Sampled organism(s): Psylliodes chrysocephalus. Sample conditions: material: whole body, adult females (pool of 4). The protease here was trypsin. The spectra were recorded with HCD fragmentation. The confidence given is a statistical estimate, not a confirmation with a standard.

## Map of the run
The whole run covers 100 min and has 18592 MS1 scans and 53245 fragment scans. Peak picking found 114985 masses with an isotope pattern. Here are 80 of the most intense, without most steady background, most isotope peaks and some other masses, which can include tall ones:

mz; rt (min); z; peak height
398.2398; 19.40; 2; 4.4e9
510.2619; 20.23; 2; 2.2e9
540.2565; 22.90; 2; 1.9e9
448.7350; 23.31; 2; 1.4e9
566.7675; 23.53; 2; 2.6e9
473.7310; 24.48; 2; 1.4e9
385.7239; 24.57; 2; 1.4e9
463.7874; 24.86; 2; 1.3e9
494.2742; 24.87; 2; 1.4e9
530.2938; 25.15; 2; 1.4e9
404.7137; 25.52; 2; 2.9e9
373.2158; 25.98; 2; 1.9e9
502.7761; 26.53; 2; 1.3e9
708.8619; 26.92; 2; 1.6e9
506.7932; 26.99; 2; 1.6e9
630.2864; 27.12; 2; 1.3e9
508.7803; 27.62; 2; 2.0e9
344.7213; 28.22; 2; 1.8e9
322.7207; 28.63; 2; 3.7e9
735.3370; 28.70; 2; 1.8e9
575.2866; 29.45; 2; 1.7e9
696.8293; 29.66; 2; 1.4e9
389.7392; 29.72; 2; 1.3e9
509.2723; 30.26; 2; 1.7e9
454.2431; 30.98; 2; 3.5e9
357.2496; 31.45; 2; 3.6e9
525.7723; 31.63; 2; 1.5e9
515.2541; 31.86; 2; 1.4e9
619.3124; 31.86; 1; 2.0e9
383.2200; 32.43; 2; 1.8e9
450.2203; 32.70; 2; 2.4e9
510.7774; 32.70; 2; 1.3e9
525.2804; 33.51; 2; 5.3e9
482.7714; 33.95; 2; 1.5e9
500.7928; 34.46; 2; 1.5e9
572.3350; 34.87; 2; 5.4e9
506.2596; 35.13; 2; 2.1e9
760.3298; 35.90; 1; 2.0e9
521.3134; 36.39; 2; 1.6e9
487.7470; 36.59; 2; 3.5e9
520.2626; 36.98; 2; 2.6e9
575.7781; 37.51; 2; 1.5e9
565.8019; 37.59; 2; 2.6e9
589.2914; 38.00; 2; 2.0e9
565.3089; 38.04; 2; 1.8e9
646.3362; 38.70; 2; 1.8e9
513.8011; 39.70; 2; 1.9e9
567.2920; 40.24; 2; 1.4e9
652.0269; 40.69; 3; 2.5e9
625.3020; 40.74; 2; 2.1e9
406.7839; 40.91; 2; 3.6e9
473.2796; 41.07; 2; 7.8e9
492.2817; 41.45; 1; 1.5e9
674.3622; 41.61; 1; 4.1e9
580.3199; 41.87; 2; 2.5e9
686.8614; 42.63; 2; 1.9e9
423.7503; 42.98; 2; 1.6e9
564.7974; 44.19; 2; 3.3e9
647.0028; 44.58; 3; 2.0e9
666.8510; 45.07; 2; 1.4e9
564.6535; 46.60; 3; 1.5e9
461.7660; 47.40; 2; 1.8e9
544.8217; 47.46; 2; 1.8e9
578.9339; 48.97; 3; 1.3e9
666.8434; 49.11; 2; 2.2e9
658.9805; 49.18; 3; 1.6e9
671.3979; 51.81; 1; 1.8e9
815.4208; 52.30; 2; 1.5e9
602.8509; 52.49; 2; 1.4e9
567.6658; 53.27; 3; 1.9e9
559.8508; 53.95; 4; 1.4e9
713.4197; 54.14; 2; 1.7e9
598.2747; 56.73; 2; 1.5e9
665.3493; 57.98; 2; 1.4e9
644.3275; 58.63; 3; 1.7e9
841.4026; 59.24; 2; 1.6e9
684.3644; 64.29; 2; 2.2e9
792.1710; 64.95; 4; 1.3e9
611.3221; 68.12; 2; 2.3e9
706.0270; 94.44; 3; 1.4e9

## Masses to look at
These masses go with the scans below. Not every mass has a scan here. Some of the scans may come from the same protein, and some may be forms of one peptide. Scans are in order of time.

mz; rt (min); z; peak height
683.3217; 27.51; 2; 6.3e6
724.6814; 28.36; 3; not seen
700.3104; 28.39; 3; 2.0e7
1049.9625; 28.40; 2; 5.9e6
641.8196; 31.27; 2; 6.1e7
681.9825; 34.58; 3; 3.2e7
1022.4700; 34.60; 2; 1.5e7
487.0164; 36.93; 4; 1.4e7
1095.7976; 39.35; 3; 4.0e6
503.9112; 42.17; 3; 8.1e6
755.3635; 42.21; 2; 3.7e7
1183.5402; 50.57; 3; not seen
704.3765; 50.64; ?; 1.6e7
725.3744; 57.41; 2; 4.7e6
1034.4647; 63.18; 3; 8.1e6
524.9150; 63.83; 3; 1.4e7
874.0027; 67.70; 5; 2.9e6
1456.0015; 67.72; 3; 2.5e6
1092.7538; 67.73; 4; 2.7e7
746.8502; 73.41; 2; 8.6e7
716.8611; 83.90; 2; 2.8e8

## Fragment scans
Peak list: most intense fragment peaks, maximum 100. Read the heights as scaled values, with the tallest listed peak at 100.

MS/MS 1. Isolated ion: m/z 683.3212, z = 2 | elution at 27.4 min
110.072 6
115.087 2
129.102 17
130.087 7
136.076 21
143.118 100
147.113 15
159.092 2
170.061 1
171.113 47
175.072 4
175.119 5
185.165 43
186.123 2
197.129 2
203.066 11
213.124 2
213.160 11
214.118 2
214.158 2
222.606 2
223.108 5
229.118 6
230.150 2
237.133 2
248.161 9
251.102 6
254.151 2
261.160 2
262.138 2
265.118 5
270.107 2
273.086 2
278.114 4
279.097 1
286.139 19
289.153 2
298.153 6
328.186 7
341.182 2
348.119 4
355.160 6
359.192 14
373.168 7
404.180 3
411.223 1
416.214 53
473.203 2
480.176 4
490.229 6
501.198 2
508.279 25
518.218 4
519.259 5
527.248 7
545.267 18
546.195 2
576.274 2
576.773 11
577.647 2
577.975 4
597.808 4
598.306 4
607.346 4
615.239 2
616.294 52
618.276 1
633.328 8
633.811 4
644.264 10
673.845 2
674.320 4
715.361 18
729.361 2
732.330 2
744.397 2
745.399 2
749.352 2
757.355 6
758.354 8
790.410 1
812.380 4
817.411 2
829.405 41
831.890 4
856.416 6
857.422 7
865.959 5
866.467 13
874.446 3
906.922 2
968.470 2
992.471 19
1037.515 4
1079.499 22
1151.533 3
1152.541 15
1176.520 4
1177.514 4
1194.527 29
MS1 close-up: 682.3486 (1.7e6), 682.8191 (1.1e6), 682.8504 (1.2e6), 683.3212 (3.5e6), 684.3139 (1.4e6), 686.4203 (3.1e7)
Ion assignments: 147.113 y1 +K; 262.138 y2 +D; 359.192 y3 +P; 416.214 y4 +G; 616.294 y6 +AE; 715.361 y7 +V; 829.405 y8 +N; 992.471 y9 +Y; 1079.499 y10 +S; 1194.527 y11 +D; 171.113 b2 +GL; 286.139 b3 +D; 373.168 b4 +S; 749.352 b7 +YNV; 129.102 y1-H2O; 130.087 y1-NH3; 341.182 y3-H2O; 527.248 y5-H2O; 812.380 y8-NH3; 1176.520 y11-H2O; 355.160 b4-H2O; 143.118 a2; 175.072 int DS-CO; 186.123 int NV-CO; 203.066 int DS; 214.118 int NV; 223.108 int SY-CO; 229.118 int LD; 251.102 int SY; 270.107 int GPD; 278.114 int YN; 480.176 int DSYN; 136.076 imm Y; 1177.514 y11-H2O 13C
Likeliest peptide: GLDSYNVAEGPDK picked at isotope +1 (confidence 0.99)
Source protein: LIM zinc-binding domain-containing protein (PSYICH_LOCUS7590, A0A9P0CQ77)

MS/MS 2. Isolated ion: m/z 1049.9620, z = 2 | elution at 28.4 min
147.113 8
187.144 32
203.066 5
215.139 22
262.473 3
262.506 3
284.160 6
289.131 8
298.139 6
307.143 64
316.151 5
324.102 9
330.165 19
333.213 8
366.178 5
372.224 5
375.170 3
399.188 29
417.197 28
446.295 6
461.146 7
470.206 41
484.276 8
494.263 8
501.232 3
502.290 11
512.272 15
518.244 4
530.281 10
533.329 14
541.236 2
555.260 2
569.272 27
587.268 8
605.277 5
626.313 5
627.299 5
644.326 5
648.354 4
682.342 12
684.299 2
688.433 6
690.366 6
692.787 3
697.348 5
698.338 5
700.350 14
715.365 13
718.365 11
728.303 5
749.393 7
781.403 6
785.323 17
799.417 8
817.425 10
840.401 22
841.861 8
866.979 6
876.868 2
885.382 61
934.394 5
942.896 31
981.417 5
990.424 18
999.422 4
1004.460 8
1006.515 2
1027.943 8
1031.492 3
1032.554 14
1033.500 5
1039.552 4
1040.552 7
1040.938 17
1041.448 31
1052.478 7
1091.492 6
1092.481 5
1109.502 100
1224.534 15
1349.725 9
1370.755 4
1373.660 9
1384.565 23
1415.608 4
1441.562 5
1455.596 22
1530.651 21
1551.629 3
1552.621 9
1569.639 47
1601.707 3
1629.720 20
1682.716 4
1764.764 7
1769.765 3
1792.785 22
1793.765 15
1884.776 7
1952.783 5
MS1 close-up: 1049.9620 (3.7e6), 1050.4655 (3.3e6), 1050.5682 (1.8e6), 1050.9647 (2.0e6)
Ion assignments: 147.113 y1 +K; 307.143 y2 +C[Carbamidomethyl]; 470.206 y3 +Y; 569.272 y4 +V; 684.299 y5 +D; 840.401 y6 +R; 1052.478 y8 +PD; 1109.502 y9 +G; 555.260 y9²⁺; 1224.534 y10 +D; 1384.565 y11 +C[Carbamidomethyl]; 692.787 y11²⁺; 1455.596 y12 +A; 728.303 y12²⁺; 1569.639 y13 +N; 785.323 y13²⁺; 1682.716 y14 +I; 841.861 y14²⁺; 1769.765 y15 +S; 885.382 y15²⁺; 1884.776 y16 +D; 942.896 y16²⁺; 999.422 y17²⁺ +L; 215.139 b2 +TL; 330.165 b3 +D; 417.197 b4 +S; 530.281 b5 +I; 644.326 b6 +N; 715.365 b7 +A; 990.424 b9 +C[Carbamidomethyl]D; 1415.608 b13; 1530.651 b14 +D; 1629.720 b15 +V; 1792.785 b16 +Y; 1952.783 b17 +C[Carbamidomethyl]; 289.131 y2-H2O; 1091.492 y9-H2O; 1092.481 y9-NH3; 1551.629 y13-H2O; 1552.621 y13-NH3; 876.868 y15-NH3²⁺; 934.394 y16-NH3²⁺; 399.188 b4-H2O; 512.272 b5-H2O; 626.313 b6-H2O; 627.299 b6-NH3; 697.348 b7-H2O; 698.338 b7-NH3; 187.144 a2; 1040.938 p-H2O²⁺; 1041.448 p-NH3²⁺; 203.066 int DS; 298.139 int LDS-H2O; 316.151 int LDS; 324.102 int YC[Carbamidomethyl]; 461.146 int NAC[Carbamidomethyl]D
Likeliest peptide: TLDSINAC[Carbamidomethyl]DGPDRDVYC[Carbamidomethyl]K (confidence 0.99)
Source protein: LIM zinc-binding domain-containing protein (PSYICH_LOCUS7590, A0A9P0CQ77)

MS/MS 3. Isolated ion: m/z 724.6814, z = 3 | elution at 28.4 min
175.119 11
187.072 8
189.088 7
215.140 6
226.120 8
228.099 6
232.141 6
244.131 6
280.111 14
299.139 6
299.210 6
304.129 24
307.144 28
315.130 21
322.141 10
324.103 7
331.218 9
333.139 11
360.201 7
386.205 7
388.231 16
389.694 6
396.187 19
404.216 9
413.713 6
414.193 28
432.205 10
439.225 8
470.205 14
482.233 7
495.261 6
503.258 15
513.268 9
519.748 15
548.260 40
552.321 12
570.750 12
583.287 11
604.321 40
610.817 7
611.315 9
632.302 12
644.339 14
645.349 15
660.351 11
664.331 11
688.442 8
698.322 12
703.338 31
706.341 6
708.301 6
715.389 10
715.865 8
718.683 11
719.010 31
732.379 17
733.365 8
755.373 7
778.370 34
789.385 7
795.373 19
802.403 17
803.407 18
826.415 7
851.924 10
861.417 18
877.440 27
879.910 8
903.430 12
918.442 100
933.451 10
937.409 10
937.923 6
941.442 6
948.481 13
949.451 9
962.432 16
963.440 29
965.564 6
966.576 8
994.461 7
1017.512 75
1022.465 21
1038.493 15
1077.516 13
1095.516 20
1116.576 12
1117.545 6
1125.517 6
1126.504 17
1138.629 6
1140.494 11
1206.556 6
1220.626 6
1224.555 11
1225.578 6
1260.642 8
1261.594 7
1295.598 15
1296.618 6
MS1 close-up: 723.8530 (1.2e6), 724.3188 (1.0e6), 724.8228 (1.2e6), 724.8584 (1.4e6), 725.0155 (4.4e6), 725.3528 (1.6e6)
Ion assignments: 307.144 y2 +C[Carbamidomethyl]K; 470.205 y3 +Y; 583.287 y4 +I; 698.322 y5 +D; 826.415 y6 +K; 413.713 y6²⁺; 941.442 y7 +D; 1038.493 y8 +P; 519.748 y8²⁺; 1095.516 y9 +G; 548.260 y9²⁺; 1224.555 y10 +E; 1295.598 y11 +A; 879.910 y15²⁺; 937.409 y16²⁺ +D; 1022.465 y18²⁺ +GL; 299.210 b3 +KGL; 664.331 b6 +DSY; 778.370 b7 +N; 389.694 b7²⁺; 877.440 b8 +V; 439.225 b8²⁺; 948.481 b9 +A; 1077.516 b10 +E; 795.373 b15²⁺; 851.924 b16²⁺ +I; 933.451 b17²⁺ +Y; 1206.556 y10-H2O; 718.683 p-H2O³⁺; 719.010 p-NH3³⁺
Likeliest peptide: KGLDSYNVAEGPDKDIYC[Carbamidomethyl]K (confidence 0.99)
Source protein: LIM zinc-binding domain-containing protein (PSYICH_LOCUS7590, A0A9P0CQ77)

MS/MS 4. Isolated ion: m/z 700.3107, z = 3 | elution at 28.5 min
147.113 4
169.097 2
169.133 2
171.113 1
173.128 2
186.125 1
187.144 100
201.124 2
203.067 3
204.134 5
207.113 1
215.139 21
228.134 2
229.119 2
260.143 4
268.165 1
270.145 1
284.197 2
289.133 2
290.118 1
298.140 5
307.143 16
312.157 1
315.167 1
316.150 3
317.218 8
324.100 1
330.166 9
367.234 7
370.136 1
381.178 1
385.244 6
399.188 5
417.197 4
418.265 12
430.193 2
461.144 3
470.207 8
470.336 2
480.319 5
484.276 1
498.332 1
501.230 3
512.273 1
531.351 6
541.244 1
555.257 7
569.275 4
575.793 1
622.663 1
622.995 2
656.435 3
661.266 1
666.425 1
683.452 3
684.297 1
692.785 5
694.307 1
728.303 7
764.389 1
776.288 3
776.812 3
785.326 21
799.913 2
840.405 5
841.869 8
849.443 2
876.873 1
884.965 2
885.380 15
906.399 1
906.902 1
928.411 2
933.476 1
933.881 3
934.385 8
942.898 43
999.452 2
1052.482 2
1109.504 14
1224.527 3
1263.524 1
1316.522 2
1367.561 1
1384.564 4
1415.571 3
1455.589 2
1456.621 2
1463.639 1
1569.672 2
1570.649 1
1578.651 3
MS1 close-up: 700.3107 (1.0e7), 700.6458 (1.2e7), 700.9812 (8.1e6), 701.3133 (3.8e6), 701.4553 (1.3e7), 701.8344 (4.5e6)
The same neutral mass as scan 2, in a different charge state and at about the same time. The peaks in common include that scan's y11, y11²⁺, y12, y12²⁺, y13²⁺, y14²⁺, y15²⁺ and y16²⁺.
Ion assignments: 147.113 y1 +K; 307.143 y2 +C[Carbamidomethyl]; 470.207 y3 +Y; 569.275 y4 +V; 684.297 y5 +D; 840.405 y6 +R; 1052.482 y8 +PD; 1109.504 y9 +G; 555.257 y9²⁺; 1224.527 y10 +D; 1384.564 y11 +C[Carbamidomethyl]; 692.785 y11²⁺; 1455.589 y12 +A; 728.303 y12²⁺; 785.326 y13²⁺ +N; 841.869 y14²⁺ +I; 885.380 y15²⁺ +S; 942.898 y16²⁺ +D; 215.139 b2 +TL; 330.166 b3 +D; 417.197 b4 +S; 289.133 y2-H2O; 290.118 y2-NH3; 776.812 y13-NH3²⁺; 876.873 y15-NH3²⁺; 934.385 y16-NH3²⁺; 312.157 b3-H2O; 399.188 b4-H2O; 512.273 b5-H2O; 187.144 a2; 694.307 p-H2O³⁺; 173.128 int SI-CO; 201.124 int SI; 203.067 int DS; 228.134 int IN; 229.119 int LD; 298.140 int LDS-H2O; 315.167 int SIN; 316.150 int LDS; 324.100 int YC[Carbamidomethyl]; 430.193 int DSIN; 461.144 int NAC[Carbamidomethyl]D
Likeliest peptide: TLDSINAC[Carbamidomethyl]DGPDRDVYC[Carbamidomethyl]K (confidence 0.99)
Source protein: LIM zinc-binding domain-containing protein (PSYICH_LOCUS7590, A0A9P0CQ77)

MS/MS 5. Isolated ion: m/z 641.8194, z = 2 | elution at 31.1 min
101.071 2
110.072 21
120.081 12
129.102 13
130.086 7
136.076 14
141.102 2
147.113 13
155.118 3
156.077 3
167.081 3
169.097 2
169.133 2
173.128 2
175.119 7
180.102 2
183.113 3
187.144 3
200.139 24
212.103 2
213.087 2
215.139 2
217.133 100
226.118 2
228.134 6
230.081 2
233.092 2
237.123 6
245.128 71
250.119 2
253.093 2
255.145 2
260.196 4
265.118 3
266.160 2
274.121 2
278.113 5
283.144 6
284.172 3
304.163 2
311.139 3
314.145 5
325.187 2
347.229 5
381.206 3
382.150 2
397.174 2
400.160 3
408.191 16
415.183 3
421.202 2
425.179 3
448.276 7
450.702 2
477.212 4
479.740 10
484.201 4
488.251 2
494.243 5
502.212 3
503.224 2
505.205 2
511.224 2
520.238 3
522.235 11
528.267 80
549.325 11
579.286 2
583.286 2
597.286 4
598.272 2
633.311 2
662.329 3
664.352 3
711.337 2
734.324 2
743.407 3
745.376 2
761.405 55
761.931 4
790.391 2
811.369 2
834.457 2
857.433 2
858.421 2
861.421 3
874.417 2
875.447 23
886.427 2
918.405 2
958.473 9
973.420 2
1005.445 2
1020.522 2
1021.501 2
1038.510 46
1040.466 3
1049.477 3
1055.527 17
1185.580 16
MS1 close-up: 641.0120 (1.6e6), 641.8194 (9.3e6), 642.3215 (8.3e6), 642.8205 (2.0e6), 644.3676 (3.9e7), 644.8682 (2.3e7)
Ion assignments: 147.113 y1 +K; 260.196 y2 +I; 347.229 y3 +S; 448.276 y4 +T; 549.325 y5 +T; 664.352 y6 +D; 761.405 y7 +P; 381.206 y7²⁺; 875.447 y8 +N; 1038.510 y9 +Y; 1185.580 y10 +F; 245.128 b2 +PF; 408.191 b3 +Y; 522.235 b4 +N; 129.102 y1-H2O; 130.086 y1-NH3; 266.160 y5-H2O²⁺; 857.433 y8-H2O; 858.421 y8-NH3; 505.205 b4-NH3; 918.405 b8-H2O; 217.133 a2; 494.243 a4; 633.311 p-NH3²⁺; 212.103 int NP; 213.087 int PD; 250.119 int YN-CO; 278.113 int YN; 283.144 int FY-CO; 311.139 int FY; 415.183 int PDTT; 425.179 int FYN; 502.212 int PDTTS; 120.081 imm F; 136.076 imm Y
Likeliest peptide: PFYNPDTTSIK (confidence 0.99)
Source protein: LIM zinc-binding domain-containing protein (PSYICH_LOCUS7590, A0A9P0CQ77)

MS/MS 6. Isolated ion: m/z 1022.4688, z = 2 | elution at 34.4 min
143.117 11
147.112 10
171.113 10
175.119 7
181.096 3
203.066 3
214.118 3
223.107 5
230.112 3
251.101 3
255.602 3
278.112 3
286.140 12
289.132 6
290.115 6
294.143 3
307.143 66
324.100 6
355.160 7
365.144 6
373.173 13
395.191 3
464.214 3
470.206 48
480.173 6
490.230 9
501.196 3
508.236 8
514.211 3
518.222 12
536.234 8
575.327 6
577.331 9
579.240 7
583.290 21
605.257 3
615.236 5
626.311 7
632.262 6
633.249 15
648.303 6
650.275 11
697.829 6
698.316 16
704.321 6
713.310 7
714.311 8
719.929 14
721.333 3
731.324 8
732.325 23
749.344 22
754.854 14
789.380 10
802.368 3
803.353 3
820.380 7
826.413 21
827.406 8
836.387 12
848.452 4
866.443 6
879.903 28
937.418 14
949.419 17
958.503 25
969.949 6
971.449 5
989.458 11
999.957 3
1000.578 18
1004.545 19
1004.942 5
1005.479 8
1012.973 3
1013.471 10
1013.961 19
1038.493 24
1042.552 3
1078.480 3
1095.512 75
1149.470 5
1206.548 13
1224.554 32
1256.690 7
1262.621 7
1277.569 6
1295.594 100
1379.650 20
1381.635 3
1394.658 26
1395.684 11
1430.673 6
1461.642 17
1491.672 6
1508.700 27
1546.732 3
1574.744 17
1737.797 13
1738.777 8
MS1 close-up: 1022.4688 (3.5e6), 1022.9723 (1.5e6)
Against scan 3, the neutral mass is about 128.10 Da lighter. Shared peaks include that scan's y5, y6, y8, y9, y10, y11, y15²⁺ and y16²⁺. Moved by the same mass: that scan's b3 to 171.113 (b2 here), b6 to 536.234 (b5 here), b7 to 650.275 (b6 here), b8 to 749.344 (b7 here), b9 to 820.380 (b8 here).
Ion assignments: 147.112 y1 +K; 307.143 y2 +C[Carbamidomethyl]; 470.206 y3 +Y; 583.290 y4 +I; 698.316 y5 +D; 826.413 y6 +K; 1038.493 y8 +PD; 1095.512 y9 +G; 1224.554 y10 +E; 1295.594 y11 +A; 648.303 y11²⁺; 1394.658 y12 +V; 697.829 y12²⁺; 1508.700 y13 +N; 754.854 y13²⁺; 836.387 y14²⁺ +Y; 879.903 y15²⁺ +S; 937.418 y16²⁺ +D; 171.113 b2 +GL; 286.140 b3 +D; 373.173 b4 +S; 536.234 b5 +Y; 650.275 b6 +N; 749.344 b7 +V; 820.380 b8 +A; 949.419 b9 +E; 1461.642 b14; 731.324 b14²⁺; 1574.744 b15 +I; 1737.797 b16 +Y; 289.132 y2-H2O; 290.115 y2-NH3; 1078.480 y9-NH3; 1206.548 y10-H2O; 1277.569 y11-H2O; 1491.672 y13-NH3; 355.160 b4-H2O; 518.222 b5-H2O; 632.262 b6-H2O; 633.249 b6-NH3; 732.325 b7-NH3; 802.368 b8-H2O; 803.353 b8-NH3; 143.117 a2; 508.236 a5; 1546.732 a15; 1013.471 p-H2O²⁺; 1013.961 p-NH3²⁺; 203.066 int DS; 214.118 int NV; 223.107 int SY-CO; 251.101 int SY; 278.112 int YN; 324.100 int YC[Carbamidomethyl]; 365.144 int SYN; 464.214 int SYNV; 480.173 int DSYN
Likeliest peptide: GLDSYNVAEGPDKDIYC[Carbamidomethyl]K (confidence 0.99)
Source protein: LIM zinc-binding domain-containing protein (PSYICH_LOCUS7590, A0A9P0CQ77)

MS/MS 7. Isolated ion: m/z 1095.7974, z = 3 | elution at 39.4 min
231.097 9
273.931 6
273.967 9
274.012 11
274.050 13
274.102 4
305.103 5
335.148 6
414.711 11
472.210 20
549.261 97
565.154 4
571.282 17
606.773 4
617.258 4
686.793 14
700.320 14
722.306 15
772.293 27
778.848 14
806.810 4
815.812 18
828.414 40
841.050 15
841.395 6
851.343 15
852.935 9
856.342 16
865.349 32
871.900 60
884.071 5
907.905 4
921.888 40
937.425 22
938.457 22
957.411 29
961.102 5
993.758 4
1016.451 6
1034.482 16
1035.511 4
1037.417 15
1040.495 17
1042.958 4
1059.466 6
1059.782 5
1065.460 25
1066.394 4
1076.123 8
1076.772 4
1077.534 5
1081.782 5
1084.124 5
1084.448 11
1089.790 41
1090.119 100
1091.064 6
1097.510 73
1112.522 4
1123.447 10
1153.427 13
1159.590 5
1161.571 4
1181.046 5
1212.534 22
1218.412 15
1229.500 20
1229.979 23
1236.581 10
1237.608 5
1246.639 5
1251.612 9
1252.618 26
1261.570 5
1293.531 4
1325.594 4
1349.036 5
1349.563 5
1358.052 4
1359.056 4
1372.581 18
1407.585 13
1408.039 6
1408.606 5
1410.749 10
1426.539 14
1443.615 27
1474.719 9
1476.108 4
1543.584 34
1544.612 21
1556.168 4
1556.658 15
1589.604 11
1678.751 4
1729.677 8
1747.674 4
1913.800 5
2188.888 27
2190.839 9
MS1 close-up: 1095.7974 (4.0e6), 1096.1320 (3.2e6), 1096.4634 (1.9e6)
Ion assignments: 335.148 y2 +C[Carbamidomethyl]R; 472.210 y3 +H; 571.282 y4 +V; 700.320 y5 +E; 828.414 y6 +K; 414.711 y6²⁺; 1040.495 y8 +PD; 1097.510 y9 +G; 549.261 y9²⁺; 1212.534 y10 +D; 606.773 y10²⁺; 1372.581 y11 +C[Carbamidomethyl]; 686.793 y11²⁺; 1443.615 y12 +A; 722.306 y12²⁺; 778.848 y13²⁺ +L; 871.900 y15²⁺ +SV; 1034.482 y18²⁺ +PLD; 1112.522 y19²⁺ +R; 1181.046 y20²⁺ +H; 1325.594 y22²⁺ +EC[Carbamidomethyl]; 565.154 b4; 1218.412 b9; 1543.584 b12 +PLD; 772.293 b12²⁺; 815.812 b13²⁺ +S; 1729.677 b14 +V; 865.349 b14²⁺; 921.888 b15²⁺ +L; 1913.800 b16 +A; 957.411 b16²⁺; 1037.417 b17²⁺ +C[Carbamidomethyl]; 2188.888 b18 +D; 1123.447 b19²⁺ +G; 1229.500 b21²⁺ +PD; 1293.531 b22²⁺ +K; 1358.052 b23²⁺ +E; 1407.585 b24²⁺ +V; 1476.108 b25²⁺ +H; 806.810 b13-H2O²⁺; 856.342 b14-H2O²⁺; 1349.036 b23-H2O²⁺; 1349.563 b23-NH3²⁺; 1089.790 p-H2O³⁺; 1090.119 p-NH3³⁺
Likeliest peptide: C[Carbamidomethyl]FN[Ammonia-loss]C[Carbamidomethyl]AEC[Carbamidomethyl]HRPLDSVLAC[Carbamidomethyl]DGPDKEVHC[Carbamidomethyl]R (confidence 0.70)
Source protein: LIM zinc-binding domain-containing protein (PSYICH_LOCUS7590, A0A9P0CQ77), if the peptide is right

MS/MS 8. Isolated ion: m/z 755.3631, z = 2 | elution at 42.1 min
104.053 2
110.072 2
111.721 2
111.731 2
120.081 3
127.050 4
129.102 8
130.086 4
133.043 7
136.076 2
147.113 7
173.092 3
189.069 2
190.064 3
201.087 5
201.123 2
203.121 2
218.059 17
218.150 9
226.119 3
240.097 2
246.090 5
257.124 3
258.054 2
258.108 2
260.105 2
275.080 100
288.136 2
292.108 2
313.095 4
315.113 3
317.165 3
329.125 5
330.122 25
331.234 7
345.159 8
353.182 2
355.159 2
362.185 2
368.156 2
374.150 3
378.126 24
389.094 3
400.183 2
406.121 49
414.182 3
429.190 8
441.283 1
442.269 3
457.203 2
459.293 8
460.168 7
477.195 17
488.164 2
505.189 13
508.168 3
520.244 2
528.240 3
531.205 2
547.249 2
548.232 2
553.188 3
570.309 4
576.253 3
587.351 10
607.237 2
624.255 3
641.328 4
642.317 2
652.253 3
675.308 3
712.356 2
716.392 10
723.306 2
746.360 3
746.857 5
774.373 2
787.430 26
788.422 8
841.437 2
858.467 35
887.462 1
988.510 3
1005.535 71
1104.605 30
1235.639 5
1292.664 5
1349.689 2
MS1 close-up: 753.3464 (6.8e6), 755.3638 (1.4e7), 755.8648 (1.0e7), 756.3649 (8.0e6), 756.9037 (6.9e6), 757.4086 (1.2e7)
Ion assignments: 147.113 y1 +K; 218.150 y2 +A; 331.234 y3 +L; 459.293 y4 +Q; 587.351 y5 +Q; 716.392 y6 +E; 787.430 y7 +A; 858.467 y8 +A; 1005.535 y9 +F; 1104.605 y10 +V; 1235.639 y11 +M; 1292.664 y12 +G; 1349.689 y13 +G; 218.059 b2 +C[Carbamidomethyl]G; 275.080 b3 +G; 406.121 b4 +M; 505.189 b5 +V; 652.253 b6 +F; 129.102 y1-H2O; 130.086 y1-NH3; 201.123 y2-NH3; 441.283 y4-H2O; 442.269 y4-NH3; 841.437 y8-NH3; 988.510 y9-NH3; 133.043 a1; 190.064 a2; 378.126 a4; 477.195 a5; 746.360 p-H2O²⁺; 173.092 int AE-CO; 189.069 int GM; 201.087 int AE; 240.097 int EQ-H2O; 246.090 int GGM; 257.124 int QQ; 258.108 int EQ; 288.136 int GMV; 345.159 int GGMV; 400.183 int AAEQ; 457.203 int AEQQ; 104.053 imm M; 120.081 imm F; 746.857 p-H2O²⁺ 13C
Likeliest peptide: C[Carbamidomethyl]GGMVFAAEQQLAK (confidence 0.99)
Source protein: LIM zinc-binding domain-containing protein (PSYICH_LOCUS7590, A0A9P0CQ77)

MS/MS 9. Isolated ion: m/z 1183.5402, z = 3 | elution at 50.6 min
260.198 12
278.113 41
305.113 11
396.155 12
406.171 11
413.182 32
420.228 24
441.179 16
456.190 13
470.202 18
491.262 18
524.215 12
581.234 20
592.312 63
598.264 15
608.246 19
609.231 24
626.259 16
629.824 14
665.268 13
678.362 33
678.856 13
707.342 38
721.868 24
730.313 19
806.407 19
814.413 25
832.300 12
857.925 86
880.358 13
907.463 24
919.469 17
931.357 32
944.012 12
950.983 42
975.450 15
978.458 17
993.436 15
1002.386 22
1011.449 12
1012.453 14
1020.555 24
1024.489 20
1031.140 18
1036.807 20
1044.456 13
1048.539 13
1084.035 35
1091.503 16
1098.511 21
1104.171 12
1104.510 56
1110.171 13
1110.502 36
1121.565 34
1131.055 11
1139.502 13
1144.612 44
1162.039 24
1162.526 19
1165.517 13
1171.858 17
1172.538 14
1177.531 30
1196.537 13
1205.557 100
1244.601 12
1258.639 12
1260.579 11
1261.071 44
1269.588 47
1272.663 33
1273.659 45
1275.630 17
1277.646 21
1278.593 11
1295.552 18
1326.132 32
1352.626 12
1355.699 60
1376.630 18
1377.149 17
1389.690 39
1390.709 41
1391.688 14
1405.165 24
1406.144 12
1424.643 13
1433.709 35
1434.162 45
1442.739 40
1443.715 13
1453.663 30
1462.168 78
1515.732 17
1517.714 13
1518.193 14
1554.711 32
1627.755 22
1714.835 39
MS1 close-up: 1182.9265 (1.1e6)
Ion assignments: 260.198 y2 +IK; 420.228 y3 +C[Carbamidomethyl]; 491.262 y4 +A; 592.312 y5 +T; 707.342 y6 +D; 806.407 y7 +V; 1020.555 y9 +TL; 1121.565 y10 +T; 1258.639 y11 +H; 629.824 y11²⁺; 1355.699 y12 +P; 678.362 y12²⁺; 1442.739 y13 +S; 721.868 y13²⁺; 814.413 y15²⁺ +GQ; 1714.835 y16 +S; 857.925 y16²⁺; 907.463 y17²⁺ +V; 950.983 y18²⁺ +S; 1024.489 y19²⁺ +F; 1104.510 y20²⁺ +C[Carbamidomethyl]; 1162.039 y21²⁺ +D; 1205.557 y22²⁺ +S; 1269.588 y23²⁺ +Q; 1326.132 y24²⁺ +L; 1376.630 y25²⁺ +T; 1405.165 y26²⁺ +G; 1462.168 y28²⁺ +GG; 1554.711 y30²⁺ +GQ; 278.113 b3 +GYG; 441.179 b4 +Y; 626.259 b6 +GQ; 1011.449 b11; 1139.502 b12 +Q; 1196.537 y22-H2O²⁺; 1260.579 y23-H2O²⁺; 1261.071 y23-NH3²⁺; 1424.643 y27-H2O²⁺; 1453.663 y28-NH3²⁺; 1517.714 y29-NH3²⁺; 1627.755 y31-NH3²⁺; 608.246 b6-H2O; 609.231 b6-NH3; 665.268 b7-H2O; 880.358 b10-H2O; 993.436 b11-H2O; 413.182 a4; 598.264 a6; 1177.531 p-H2O³⁺; 406.171 int GYGQ; 1012.453 b11 13C
Likeliest peptide: GYGYGQGGGTLQSDC[Carbamidomethyl]FSVSGQSPHTTLVDTAC[Carbamidomethyl]IK (confidence 0.99)
Source protein: LIM zinc-binding domain-containing protein (PSYICH_LOCUS7590, A0A9P0CQ77)

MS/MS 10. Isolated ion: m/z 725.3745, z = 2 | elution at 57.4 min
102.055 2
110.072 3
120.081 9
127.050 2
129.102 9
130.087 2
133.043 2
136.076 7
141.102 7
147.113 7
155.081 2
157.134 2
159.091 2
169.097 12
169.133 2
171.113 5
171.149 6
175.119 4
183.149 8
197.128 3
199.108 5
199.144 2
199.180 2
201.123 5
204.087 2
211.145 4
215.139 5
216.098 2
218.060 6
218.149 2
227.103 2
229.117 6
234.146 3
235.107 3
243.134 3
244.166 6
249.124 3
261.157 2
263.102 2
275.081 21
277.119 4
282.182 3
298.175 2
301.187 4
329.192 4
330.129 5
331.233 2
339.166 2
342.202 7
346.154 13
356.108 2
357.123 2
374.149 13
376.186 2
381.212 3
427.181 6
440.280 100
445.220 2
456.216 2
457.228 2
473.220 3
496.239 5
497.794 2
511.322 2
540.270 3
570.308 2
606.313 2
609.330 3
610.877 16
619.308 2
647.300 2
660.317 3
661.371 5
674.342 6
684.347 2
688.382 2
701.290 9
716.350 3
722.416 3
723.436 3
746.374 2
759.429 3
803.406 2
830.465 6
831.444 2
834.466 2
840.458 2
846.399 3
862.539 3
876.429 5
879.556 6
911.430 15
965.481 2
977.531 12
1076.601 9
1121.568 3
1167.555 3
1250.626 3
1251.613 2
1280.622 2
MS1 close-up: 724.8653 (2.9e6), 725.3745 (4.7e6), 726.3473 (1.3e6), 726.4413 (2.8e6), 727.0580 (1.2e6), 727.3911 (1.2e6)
Ion assignments: 147.113 y1 +K; 218.149 y2 +A; 331.233 y3 +L; 688.382 y6 +EEV; 759.429 y7 +A; 830.465 y8 +A; 977.531 y9 +F; 1076.601 y10 +V; 218.060 b2 +C[Carbamidomethyl]G; 275.081 b3 +G; 374.149 b4 +V; 473.220 b5 +V; 129.102 y1-H2O; 130.087 y1-NH3; 201.123 y2-NH3; 133.043 a1; 346.154 a4; 445.220 a5; 102.055 imm E; 120.081 imm F
Likeliest peptide: C[Carbamidomethyl]GGVVFAAEEVLAK (confidence 0.99)
Source protein: LIM zinc-binding domain-containing protein (PSYICH_LOCUS7590, A0A9P0CQ77)

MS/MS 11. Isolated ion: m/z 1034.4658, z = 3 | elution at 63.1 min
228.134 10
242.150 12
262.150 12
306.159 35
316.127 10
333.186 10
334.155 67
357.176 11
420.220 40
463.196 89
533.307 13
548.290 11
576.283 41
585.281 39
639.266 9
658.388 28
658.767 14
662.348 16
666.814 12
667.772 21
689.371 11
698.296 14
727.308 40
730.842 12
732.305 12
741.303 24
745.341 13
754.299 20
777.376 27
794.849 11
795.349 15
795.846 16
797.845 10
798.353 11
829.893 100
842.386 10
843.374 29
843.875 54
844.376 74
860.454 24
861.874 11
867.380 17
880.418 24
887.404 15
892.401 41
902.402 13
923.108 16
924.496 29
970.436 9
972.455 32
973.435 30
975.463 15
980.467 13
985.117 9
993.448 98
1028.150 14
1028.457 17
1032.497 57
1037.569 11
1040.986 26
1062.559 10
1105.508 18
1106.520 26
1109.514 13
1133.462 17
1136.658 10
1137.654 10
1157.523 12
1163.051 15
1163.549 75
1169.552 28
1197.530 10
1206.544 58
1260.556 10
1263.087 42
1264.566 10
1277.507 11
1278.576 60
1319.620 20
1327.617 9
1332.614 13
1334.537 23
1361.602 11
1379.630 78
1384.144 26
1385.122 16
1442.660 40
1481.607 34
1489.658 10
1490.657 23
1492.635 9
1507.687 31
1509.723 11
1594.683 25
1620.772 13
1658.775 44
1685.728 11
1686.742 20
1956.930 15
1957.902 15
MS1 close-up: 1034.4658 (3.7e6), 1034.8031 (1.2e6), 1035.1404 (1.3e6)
Ion assignments: 262.150 y2 +SR; 333.186 y3 +A; 420.220 y4 +S; 533.307 y5 +I; 662.348 y6 +E; 777.376 y7 +D; 892.401 y8 +D; 993.448 y9 +T; 1106.520 y10 +L; 1163.549 y11 +G; 1278.576 y12 +D; 1379.630 y13 +T; 1507.687 y14 +Q; 1620.772 y15 +L; 698.296 b6; 902.402 b8 +GF; 973.435 b9 +A; 1133.462 b10 +C[Carbamidomethyl]; 1277.507 b12 +GS; 639.266 b12²⁺; 1334.537 b13 +G; 667.772 b13²⁺; 1481.607 b14 +F; 741.303 b14²⁺; 1594.683 b15 +L; 797.845 b15²⁺; 861.874 b16²⁺ +Q; 1105.508 b21²⁺; 1385.122 b26²⁺; 1260.556 y12-H2O; 1361.602 y13-H2O; 1489.658 y14-H2O; 1490.657 y14-NH3; 745.341 y14-H2O²⁺; 658.767 b13-H2O²⁺; 732.305 b14-H2O²⁺; 1028.457 p-H2O³⁺; 798.353 b15²⁺ 13C
Likeliest peptide: WGPHGYGFAC[Carbamidomethyl]GSGFLQTDGLTDDEISASR (confidence 0.99)
Source protein: LIM zinc-binding domain-containing protein (PSYICH_LOCUS7590, A0A9P0CQ77)

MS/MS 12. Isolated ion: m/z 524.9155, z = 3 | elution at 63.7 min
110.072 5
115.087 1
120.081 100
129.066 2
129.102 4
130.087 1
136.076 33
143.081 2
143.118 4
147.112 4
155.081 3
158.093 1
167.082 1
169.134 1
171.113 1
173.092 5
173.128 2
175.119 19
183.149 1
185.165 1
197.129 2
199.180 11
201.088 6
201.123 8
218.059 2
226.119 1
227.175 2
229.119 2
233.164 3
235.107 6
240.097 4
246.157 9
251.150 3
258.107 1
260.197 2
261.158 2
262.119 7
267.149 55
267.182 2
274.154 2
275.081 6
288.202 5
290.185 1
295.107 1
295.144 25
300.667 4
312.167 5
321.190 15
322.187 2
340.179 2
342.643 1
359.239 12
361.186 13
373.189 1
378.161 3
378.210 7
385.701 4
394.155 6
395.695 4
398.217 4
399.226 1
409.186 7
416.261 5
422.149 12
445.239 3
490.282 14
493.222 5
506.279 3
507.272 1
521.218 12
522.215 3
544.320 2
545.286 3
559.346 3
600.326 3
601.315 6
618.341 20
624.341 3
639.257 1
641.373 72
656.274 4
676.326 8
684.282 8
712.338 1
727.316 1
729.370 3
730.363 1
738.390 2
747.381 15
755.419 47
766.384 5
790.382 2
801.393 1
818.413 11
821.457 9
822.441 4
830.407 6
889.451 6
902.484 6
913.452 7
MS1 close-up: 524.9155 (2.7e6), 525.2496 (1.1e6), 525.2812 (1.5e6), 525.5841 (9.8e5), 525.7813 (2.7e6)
Ion assignments: 175.119 y1 +R; 246.157 y2 +A; 359.239 y3 +L; 490.282 y4 +M; 618.341 y5 +Q; 747.381 y6 +E; 818.413 y7 +A; 889.451 y8 +A; 218.059 b2 +C[Carbamidomethyl]G; 275.081 b3 +G; 422.149 b4 +F; 521.218 b5 +V; 684.282 b6 +Y; 158.093 y1-NH3; 601.315 y5-NH3; 729.370 y6-H2O; 730.363 y6-NH3; 801.393 y7-NH3; 394.155 a4; 493.222 a5; 262.119 int GGF; 361.186 int GGFV; 373.189 int QML; 120.081 imm F; 136.076 imm Y
Likeliest peptide: C[Carbamidomethyl]GGFVYAAEQMLAR (confidence 0.99)
Source protein: LIM zinc-binding domain-containing protein (PSYICH_LOCUS7590, A0A9P0CQ77)

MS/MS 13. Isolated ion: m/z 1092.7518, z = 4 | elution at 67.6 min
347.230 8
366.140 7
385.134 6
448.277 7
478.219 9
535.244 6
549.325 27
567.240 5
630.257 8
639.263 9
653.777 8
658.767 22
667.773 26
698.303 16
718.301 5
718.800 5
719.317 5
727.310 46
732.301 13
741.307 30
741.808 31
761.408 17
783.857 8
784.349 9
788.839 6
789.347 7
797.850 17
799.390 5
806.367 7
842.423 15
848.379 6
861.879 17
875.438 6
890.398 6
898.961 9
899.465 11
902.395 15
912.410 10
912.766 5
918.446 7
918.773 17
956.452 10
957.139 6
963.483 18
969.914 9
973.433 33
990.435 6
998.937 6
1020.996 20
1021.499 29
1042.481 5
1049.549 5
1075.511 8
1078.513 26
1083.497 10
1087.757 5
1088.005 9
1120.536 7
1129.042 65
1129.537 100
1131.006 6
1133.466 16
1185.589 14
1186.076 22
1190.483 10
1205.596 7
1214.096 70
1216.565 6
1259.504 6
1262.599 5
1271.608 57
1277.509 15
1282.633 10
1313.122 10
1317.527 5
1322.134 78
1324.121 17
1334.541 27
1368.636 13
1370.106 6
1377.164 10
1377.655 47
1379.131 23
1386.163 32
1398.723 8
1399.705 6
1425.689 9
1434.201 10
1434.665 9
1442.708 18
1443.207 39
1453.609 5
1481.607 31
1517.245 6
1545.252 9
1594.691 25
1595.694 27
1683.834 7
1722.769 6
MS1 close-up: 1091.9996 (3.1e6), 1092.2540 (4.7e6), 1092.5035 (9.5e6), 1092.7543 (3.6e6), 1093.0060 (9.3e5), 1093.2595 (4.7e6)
Ion assignments: 347.230 y3 +SIK; 448.277 y4 +T; 549.325 y5 +T; 761.408 y7 +PD; 875.438 y8 +N; 1185.589 y10 +FY; 1282.633 y11 +P; 1683.834 y15; 842.423 y15²⁺; 898.961 y16²⁺ +I; 963.483 y17²⁺ +E; 1020.996 y18²⁺ +D; 1078.513 y19²⁺ +D; 1129.042 y20²⁺ +T; 1214.096 y22²⁺ +GL; 1271.608 y23²⁺ +D; 1322.134 y24²⁺ +T; 1386.163 y25²⁺ +Q; 1442.708 y26²⁺ +L; 478.219 b4; 535.244 b5 +G; 698.303 b6 +Y; 902.395 b8 +GF; 973.433 b9 +A; 1133.466 b10 +C[Carbamidomethyl]; 567.240 b10²⁺; 1190.483 b11 +G; 1277.509 b12 +S; 639.263 b12²⁺; 1334.541 b13 +G; 667.773 b13²⁺; 1481.607 b14 +F; 741.307 b14²⁺; 1594.691 b15 +L; 797.850 b15²⁺; 1722.769 b16 +Q; 861.879 b16²⁺; 912.410 b17²⁺ +T; 969.914 b18²⁺ +D; 1021.499 y9-NH3; 1120.536 y20-NH3²⁺; 1205.596 y22-NH3²⁺; 1262.599 y23-H2O²⁺; 1313.122 y24-H2O²⁺; 1377.164 y25-H2O²⁺; 1377.655 y25-NH3²⁺; 1434.201 y26-NH3²⁺; 1259.504 b12-H2O; 630.257 b12-H2O²⁺; 658.767 b13-H2O²⁺; 732.301 b14-H2O²⁺; 788.839 b15-H2O²⁺; 1453.609 a14; 1087.757 p-NH3⁴⁺; 741.808 b14²⁺ 13C; 789.347 b15-H2O²⁺ 13C; 899.465 y16²⁺ 13C; 1088.005 p-NH3⁴⁺ 13C; 1129.537 y20²⁺ 13C; 1443.207 y26²⁺ 13C; 1595.694 b15 13C
Likeliest peptide: WGPHGYGFAC[Carbamidomethyl]GSGFLQTDGLTDDEISASRPFYNPDTTSIK picked at isotope +3 (confidence 0.99)
Source protein: LIM zinc-binding domain-containing protein (PSYICH_LOCUS7590, A0A9P0CQ77)

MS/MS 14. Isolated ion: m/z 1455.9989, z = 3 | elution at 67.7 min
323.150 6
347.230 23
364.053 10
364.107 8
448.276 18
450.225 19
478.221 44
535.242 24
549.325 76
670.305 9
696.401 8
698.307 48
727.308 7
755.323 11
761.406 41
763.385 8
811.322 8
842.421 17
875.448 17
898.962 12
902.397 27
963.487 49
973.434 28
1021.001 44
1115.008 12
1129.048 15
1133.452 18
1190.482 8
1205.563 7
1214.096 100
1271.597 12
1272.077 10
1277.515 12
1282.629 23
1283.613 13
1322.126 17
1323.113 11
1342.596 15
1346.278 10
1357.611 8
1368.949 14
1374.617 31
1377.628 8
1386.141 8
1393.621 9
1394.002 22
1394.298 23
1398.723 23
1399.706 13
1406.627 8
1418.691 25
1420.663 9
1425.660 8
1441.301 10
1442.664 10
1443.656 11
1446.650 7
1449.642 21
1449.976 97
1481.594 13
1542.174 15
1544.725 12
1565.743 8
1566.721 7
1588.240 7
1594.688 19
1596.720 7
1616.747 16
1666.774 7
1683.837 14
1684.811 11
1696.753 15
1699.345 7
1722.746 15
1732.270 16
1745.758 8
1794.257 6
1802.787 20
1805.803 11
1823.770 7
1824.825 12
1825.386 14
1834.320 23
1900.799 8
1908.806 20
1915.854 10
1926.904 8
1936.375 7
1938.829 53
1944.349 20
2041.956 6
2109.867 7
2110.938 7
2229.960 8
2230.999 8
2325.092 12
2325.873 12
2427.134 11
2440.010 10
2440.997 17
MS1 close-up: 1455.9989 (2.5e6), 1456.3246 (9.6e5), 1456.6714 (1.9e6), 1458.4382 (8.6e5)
Ion assignments: 347.230 y3 +SIK; 448.276 y4 +T; 549.325 y5 +T; 761.406 y7 +PD; 875.448 y8 +N; 1282.629 y11 +PFY; 763.385 y13²⁺ +SR; 1683.837 y15 +SA; 842.421 y15²⁺; 898.962 y16²⁺ +I; 963.487 y17²⁺ +E; 1021.001 y18²⁺ +D; 1129.048 y20²⁺ +TD; 2427.134 y22 +GL; 1214.096 y22²⁺; 1271.597 y23²⁺ +D; 1322.126 y24²⁺ +T; 1386.141 y25²⁺ +Q; 1544.725 y28²⁺ +GFL; 1588.240 y29²⁺ +S; 1616.747 y30²⁺ +G; 1696.753 y31²⁺ +C[Carbamidomethyl]; 1732.270 y32²⁺ +A; 1805.803 y33²⁺ +F; 1834.320 y34²⁺ +G; 1915.854 y35²⁺ +Y; 478.221 b4; 535.242 b5 +G; 698.307 b6 +Y; 755.323 b7 +G; 902.397 b8 +F; 973.434 b9 +A; 1133.452 b10 +C[Carbamidomethyl]; 1190.482 b11 +G; 1277.515 b12 +S; 1481.594 b14 +GF; 1594.688 b15 +L; 1722.746 b16 +Q; 1823.770 b17 +T; 1938.829 b18 +D; 2440.010 b23; 1542.174 b29²⁺; 1745.758 b32²⁺ +PFY; 1802.787 b33²⁺ +N; 1908.806 b35²⁺ +PD; 1666.774 y15-NH3; 1205.563 y22-NH3²⁺; 1377.628 y25-NH3²⁺; 323.150 b3-H2O; 1794.257 b33-NH3²⁺; 450.225 a4; 670.305 a6; 1449.642 p-H2O³⁺; 1449.976 p-NH3³⁺; 2440.997 b23 13C
Likeliest peptide: WGPHGYGFAC[Carbamidomethyl]GSGFLQTDGLTDDEISASRPFYNPDTTSIK picked at isotope +1 (confidence 0.90); else GWPHGYGFAC[Carbamidomethyl]GSGFLQTDGLTDDEISASRPFYNPDTTSIK picked at isotope +1 (confidence 0.10)
These differ by one swap of neighbours.
Source protein: LIM zinc-binding domain-containing protein (PSYICH_LOCUS7590, A0A9P0CQ77)

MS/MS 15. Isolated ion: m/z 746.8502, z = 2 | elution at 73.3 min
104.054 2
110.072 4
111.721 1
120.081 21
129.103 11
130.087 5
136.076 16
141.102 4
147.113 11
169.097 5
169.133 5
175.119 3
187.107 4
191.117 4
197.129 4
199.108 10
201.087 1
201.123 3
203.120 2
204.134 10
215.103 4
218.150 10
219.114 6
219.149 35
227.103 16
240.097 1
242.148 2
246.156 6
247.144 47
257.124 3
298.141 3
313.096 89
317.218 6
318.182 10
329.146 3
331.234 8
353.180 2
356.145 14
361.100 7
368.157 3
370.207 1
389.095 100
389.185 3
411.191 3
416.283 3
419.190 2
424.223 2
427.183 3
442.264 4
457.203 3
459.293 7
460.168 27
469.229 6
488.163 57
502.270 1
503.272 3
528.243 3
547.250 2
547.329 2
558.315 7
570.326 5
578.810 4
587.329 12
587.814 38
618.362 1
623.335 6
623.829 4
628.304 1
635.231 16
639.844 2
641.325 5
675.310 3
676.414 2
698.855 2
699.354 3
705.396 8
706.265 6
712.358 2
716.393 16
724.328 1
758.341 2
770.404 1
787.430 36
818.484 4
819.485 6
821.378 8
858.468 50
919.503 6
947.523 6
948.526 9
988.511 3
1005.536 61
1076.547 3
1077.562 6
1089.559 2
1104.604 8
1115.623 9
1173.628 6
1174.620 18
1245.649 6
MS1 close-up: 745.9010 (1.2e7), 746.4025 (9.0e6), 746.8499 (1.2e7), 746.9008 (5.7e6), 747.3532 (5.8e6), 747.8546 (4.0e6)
Relative to scan 8, this peptide measures about 17.03 Da lighter. Shared peaks include scan 8's y2, y3, y4, y6, y7, y8, y9 and y10. Shifted by that mass: that scan's b4 to 389.095, b5 to 488.163, b6 to 635.231.
Ion assignments: 147.113 y1 +K; 218.150 y2 +A; 331.234 y3 +L; 459.293 y4 +Q; 716.393 y6 +EQ; 787.430 y7 +A; 858.468 y8 +A; 1005.536 y9 +F; 503.272 y9²⁺; 1104.604 y10 +V; 389.095 b4; 488.163 b5 +V; 635.231 b6 +F; 706.265 b7 +A; 129.103 y1-H2O; 130.087 y1-NH3; 201.123 y2-NH3; 442.264 y4-NH3; 570.326 y5-NH3; 770.404 y7-NH3; 988.511 y9-NH3; 361.100 a4; 460.168 a5; 191.117 int FA-CO; 201.087 int AE; 219.114 int FA; 219.149 int VF-CO; 242.148 int QL; 247.144 int VF; 257.124 int QQ; 318.182 int VFA; 329.146 int AEQ; 370.207 int QQL; 419.190 int FAAE; 457.203 int AEQQ; 104.054 imm M; 120.081 imm F
Likeliest peptide: C[Pyro-carbamidomethyl]GGMVFAAEQQLAK (confidence 0.65)
Source protein: LIM zinc-binding domain-containing protein (PSYICH_LOCUS7590, A0A9P0CQ77), if the peptide is right

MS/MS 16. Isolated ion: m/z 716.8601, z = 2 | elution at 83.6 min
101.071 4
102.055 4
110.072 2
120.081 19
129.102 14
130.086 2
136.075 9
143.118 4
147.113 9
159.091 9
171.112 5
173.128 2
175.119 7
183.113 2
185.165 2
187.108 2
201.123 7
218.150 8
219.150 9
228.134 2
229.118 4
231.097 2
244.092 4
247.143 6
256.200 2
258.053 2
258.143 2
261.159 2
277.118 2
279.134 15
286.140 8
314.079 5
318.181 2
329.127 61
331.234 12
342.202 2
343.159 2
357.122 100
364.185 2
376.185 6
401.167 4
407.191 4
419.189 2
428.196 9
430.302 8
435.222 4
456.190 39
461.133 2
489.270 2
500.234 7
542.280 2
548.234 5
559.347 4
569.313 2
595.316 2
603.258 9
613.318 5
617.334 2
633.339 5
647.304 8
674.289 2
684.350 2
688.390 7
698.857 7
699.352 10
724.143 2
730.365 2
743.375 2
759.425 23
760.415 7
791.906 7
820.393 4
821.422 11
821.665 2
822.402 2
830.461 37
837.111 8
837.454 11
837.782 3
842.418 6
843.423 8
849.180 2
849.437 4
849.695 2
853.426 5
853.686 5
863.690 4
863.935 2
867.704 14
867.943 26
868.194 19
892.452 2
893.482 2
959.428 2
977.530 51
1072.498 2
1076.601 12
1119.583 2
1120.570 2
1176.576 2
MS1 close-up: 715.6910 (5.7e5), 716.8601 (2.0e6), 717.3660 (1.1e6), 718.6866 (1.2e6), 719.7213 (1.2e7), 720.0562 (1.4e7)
Against scan 10, the neutral mass is about 17.03 Da lighter. The peaks in common include scan 10's y1, y2, y3, y6, y7, y8, y9 and y10. Shifted by that mass: scan 10's b3 to 258.053, b4 to 357.122, b5 to 456.190.
Ion assignments: 147.113 y1 +K; 218.150 y2 +A; 331.234 y3 +L; 430.302 y4 +V; 559.347 y5 +E; 688.390 y6 +E; 759.425 y7 +A; 830.461 y8 +A; 977.530 y9 +F; 489.270 y9²⁺; 1076.601 y10 +V; 258.053 b3 +C[Pyro-carbamidomethyl]GG; 357.122 b4 +V; 456.190 b5 +V; 603.258 b6 +F; 129.102 y1-H2O; 130.086 y1-NH3; 201.123 y2-NH3; 329.127 a4; 428.196 a5; 219.150 int VF-CO; 229.118 int EV; 247.143 int VF; 318.181 int VFA; 342.202 int EVL; 401.167 int AAEE; 419.189 int FAAE; 102.055 imm E; 120.081 imm F
Likeliest peptide: C[Pyro-carbamidomethyl]GGVVFAAEEVLAK (confidence 0.70)
Source protein: LIM zinc-binding domain-containing protein (PSYICH_LOCUS7590, A0A9P0CQ77), if the peptide is right

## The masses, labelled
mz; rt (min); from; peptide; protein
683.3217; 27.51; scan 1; GLDSYNVAEGPDK picked at isotope +1; LIM zinc-binding domain-containing protein (A0A9P0CQ77)
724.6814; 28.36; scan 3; KGLDSYNVAEGPDKDIYC[Carbamidomethyl]K; LIM zinc-binding domain-containing protein (A0A9P0CQ77)
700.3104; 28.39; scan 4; TLDSINAC[Carbamidomethyl]DGPDRDVYC[Carbamidomethyl]K; LIM zinc-binding domain-containing protein (A0A9P0CQ77)
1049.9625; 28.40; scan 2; TLDSINAC[Carbamidomethyl]DGPDRDVYC[Carbamidomethyl]K; LIM zinc-binding domain-containing protein (A0A9P0CQ77)
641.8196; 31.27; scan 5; PFYNPDTTSIK; LIM zinc-binding domain-containing protein (A0A9P0CQ77)
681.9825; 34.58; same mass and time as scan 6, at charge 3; GLDSYNVAEGPDKDIYC[Carbamidomethyl]K; LIM zinc-binding domain-containing protein (A0A9P0CQ77)
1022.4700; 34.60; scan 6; GLDSYNVAEGPDKDIYC[Carbamidomethyl]K; LIM zinc-binding domain-containing protein (A0A9P0CQ77)
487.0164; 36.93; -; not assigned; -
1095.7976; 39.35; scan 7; C[Carbamidomethyl]FN[Ammonia-loss]C[Carbamidomethyl]AEC[Carbamidomethyl]HRPLDSVLAC[Carbamidomethyl]DGPDKEVHC[Carbamidomethyl]R (uncertain); LIM zinc-binding domain-containing protein (A0A9P0CQ77), if the peptide is right
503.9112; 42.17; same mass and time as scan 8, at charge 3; C[Carbamidomethyl]GGMVFAAEQQLAK; LIM zinc-binding domain-containing protein (A0A9P0CQ77)
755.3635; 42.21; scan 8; C[Carbamidomethyl]GGMVFAAEQQLAK; LIM zinc-binding domain-containing protein (A0A9P0CQ77)
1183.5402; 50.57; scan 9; GYGYGQGGGTLQSDC[Carbamidomethyl]FSVSGQSPHTTLVDTAC[Carbamidomethyl]IK; LIM zinc-binding domain-containing protein (A0A9P0CQ77)
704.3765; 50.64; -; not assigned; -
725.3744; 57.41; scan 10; C[Carbamidomethyl]GGVVFAAEEVLAK; LIM zinc-binding domain-containing protein (A0A9P0CQ77)
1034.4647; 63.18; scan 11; WGPHGYGFAC[Carbamidomethyl]GSGFLQTDGLTDDEISASR; LIM zinc-binding domain-containing protein (A0A9P0CQ77)
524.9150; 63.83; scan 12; C[Carbamidomethyl]GGFVYAAEQMLAR; LIM zinc-binding domain-containing protein (A0A9P0CQ77)
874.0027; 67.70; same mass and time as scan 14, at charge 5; WGPHGYGFAC[Carbamidomethyl]GSGFLQTDGLTDDEISASRPFYNPDTTSIK picked at isotope +1; LIM zinc-binding domain-containing protein (A0A9P0CQ77)
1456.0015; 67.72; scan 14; WGPHGYGFAC[Carbamidomethyl]GSGFLQTDGLTDDEISASRPFYNPDTTSIK picked at isotope +1; LIM zinc-binding domain-containing protein (A0A9P0CQ77)
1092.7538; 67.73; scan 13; WGPHGYGFAC[Carbamidomethyl]GSGFLQTDGLTDDEISASRPFYNPDTTSIK picked at isotope +3; LIM zinc-binding domain-containing protein (A0A9P0CQ77)
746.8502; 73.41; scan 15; C[Pyro-carbamidomethyl]GGMVFAAEQQLAK (uncertain); LIM zinc-binding domain-containing protein (A0A9P0CQ77), if the peptide is right
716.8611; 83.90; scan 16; C[Pyro-carbamidomethyl]GGVVFAAEEVLAK (uncertain); LIM zinc-binding domain-containing protein (A0A9P0CQ77), if the peptide is right

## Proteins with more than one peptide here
- Scans 1, 2, 3, 4, 5, 6, 8, 9, 10, 11, 12, 13 and 14: 11 peptides of LIM zinc-binding domain-containing protein (PSYICH_LOCUS7590, A0A9P0CQ77). These scans cover residues 119-132, 148-166, 177-210, 220-233, 250-267, 274-313 and 323-336 of its 491 residues. Scans 7, 15 and 16 may belong here too.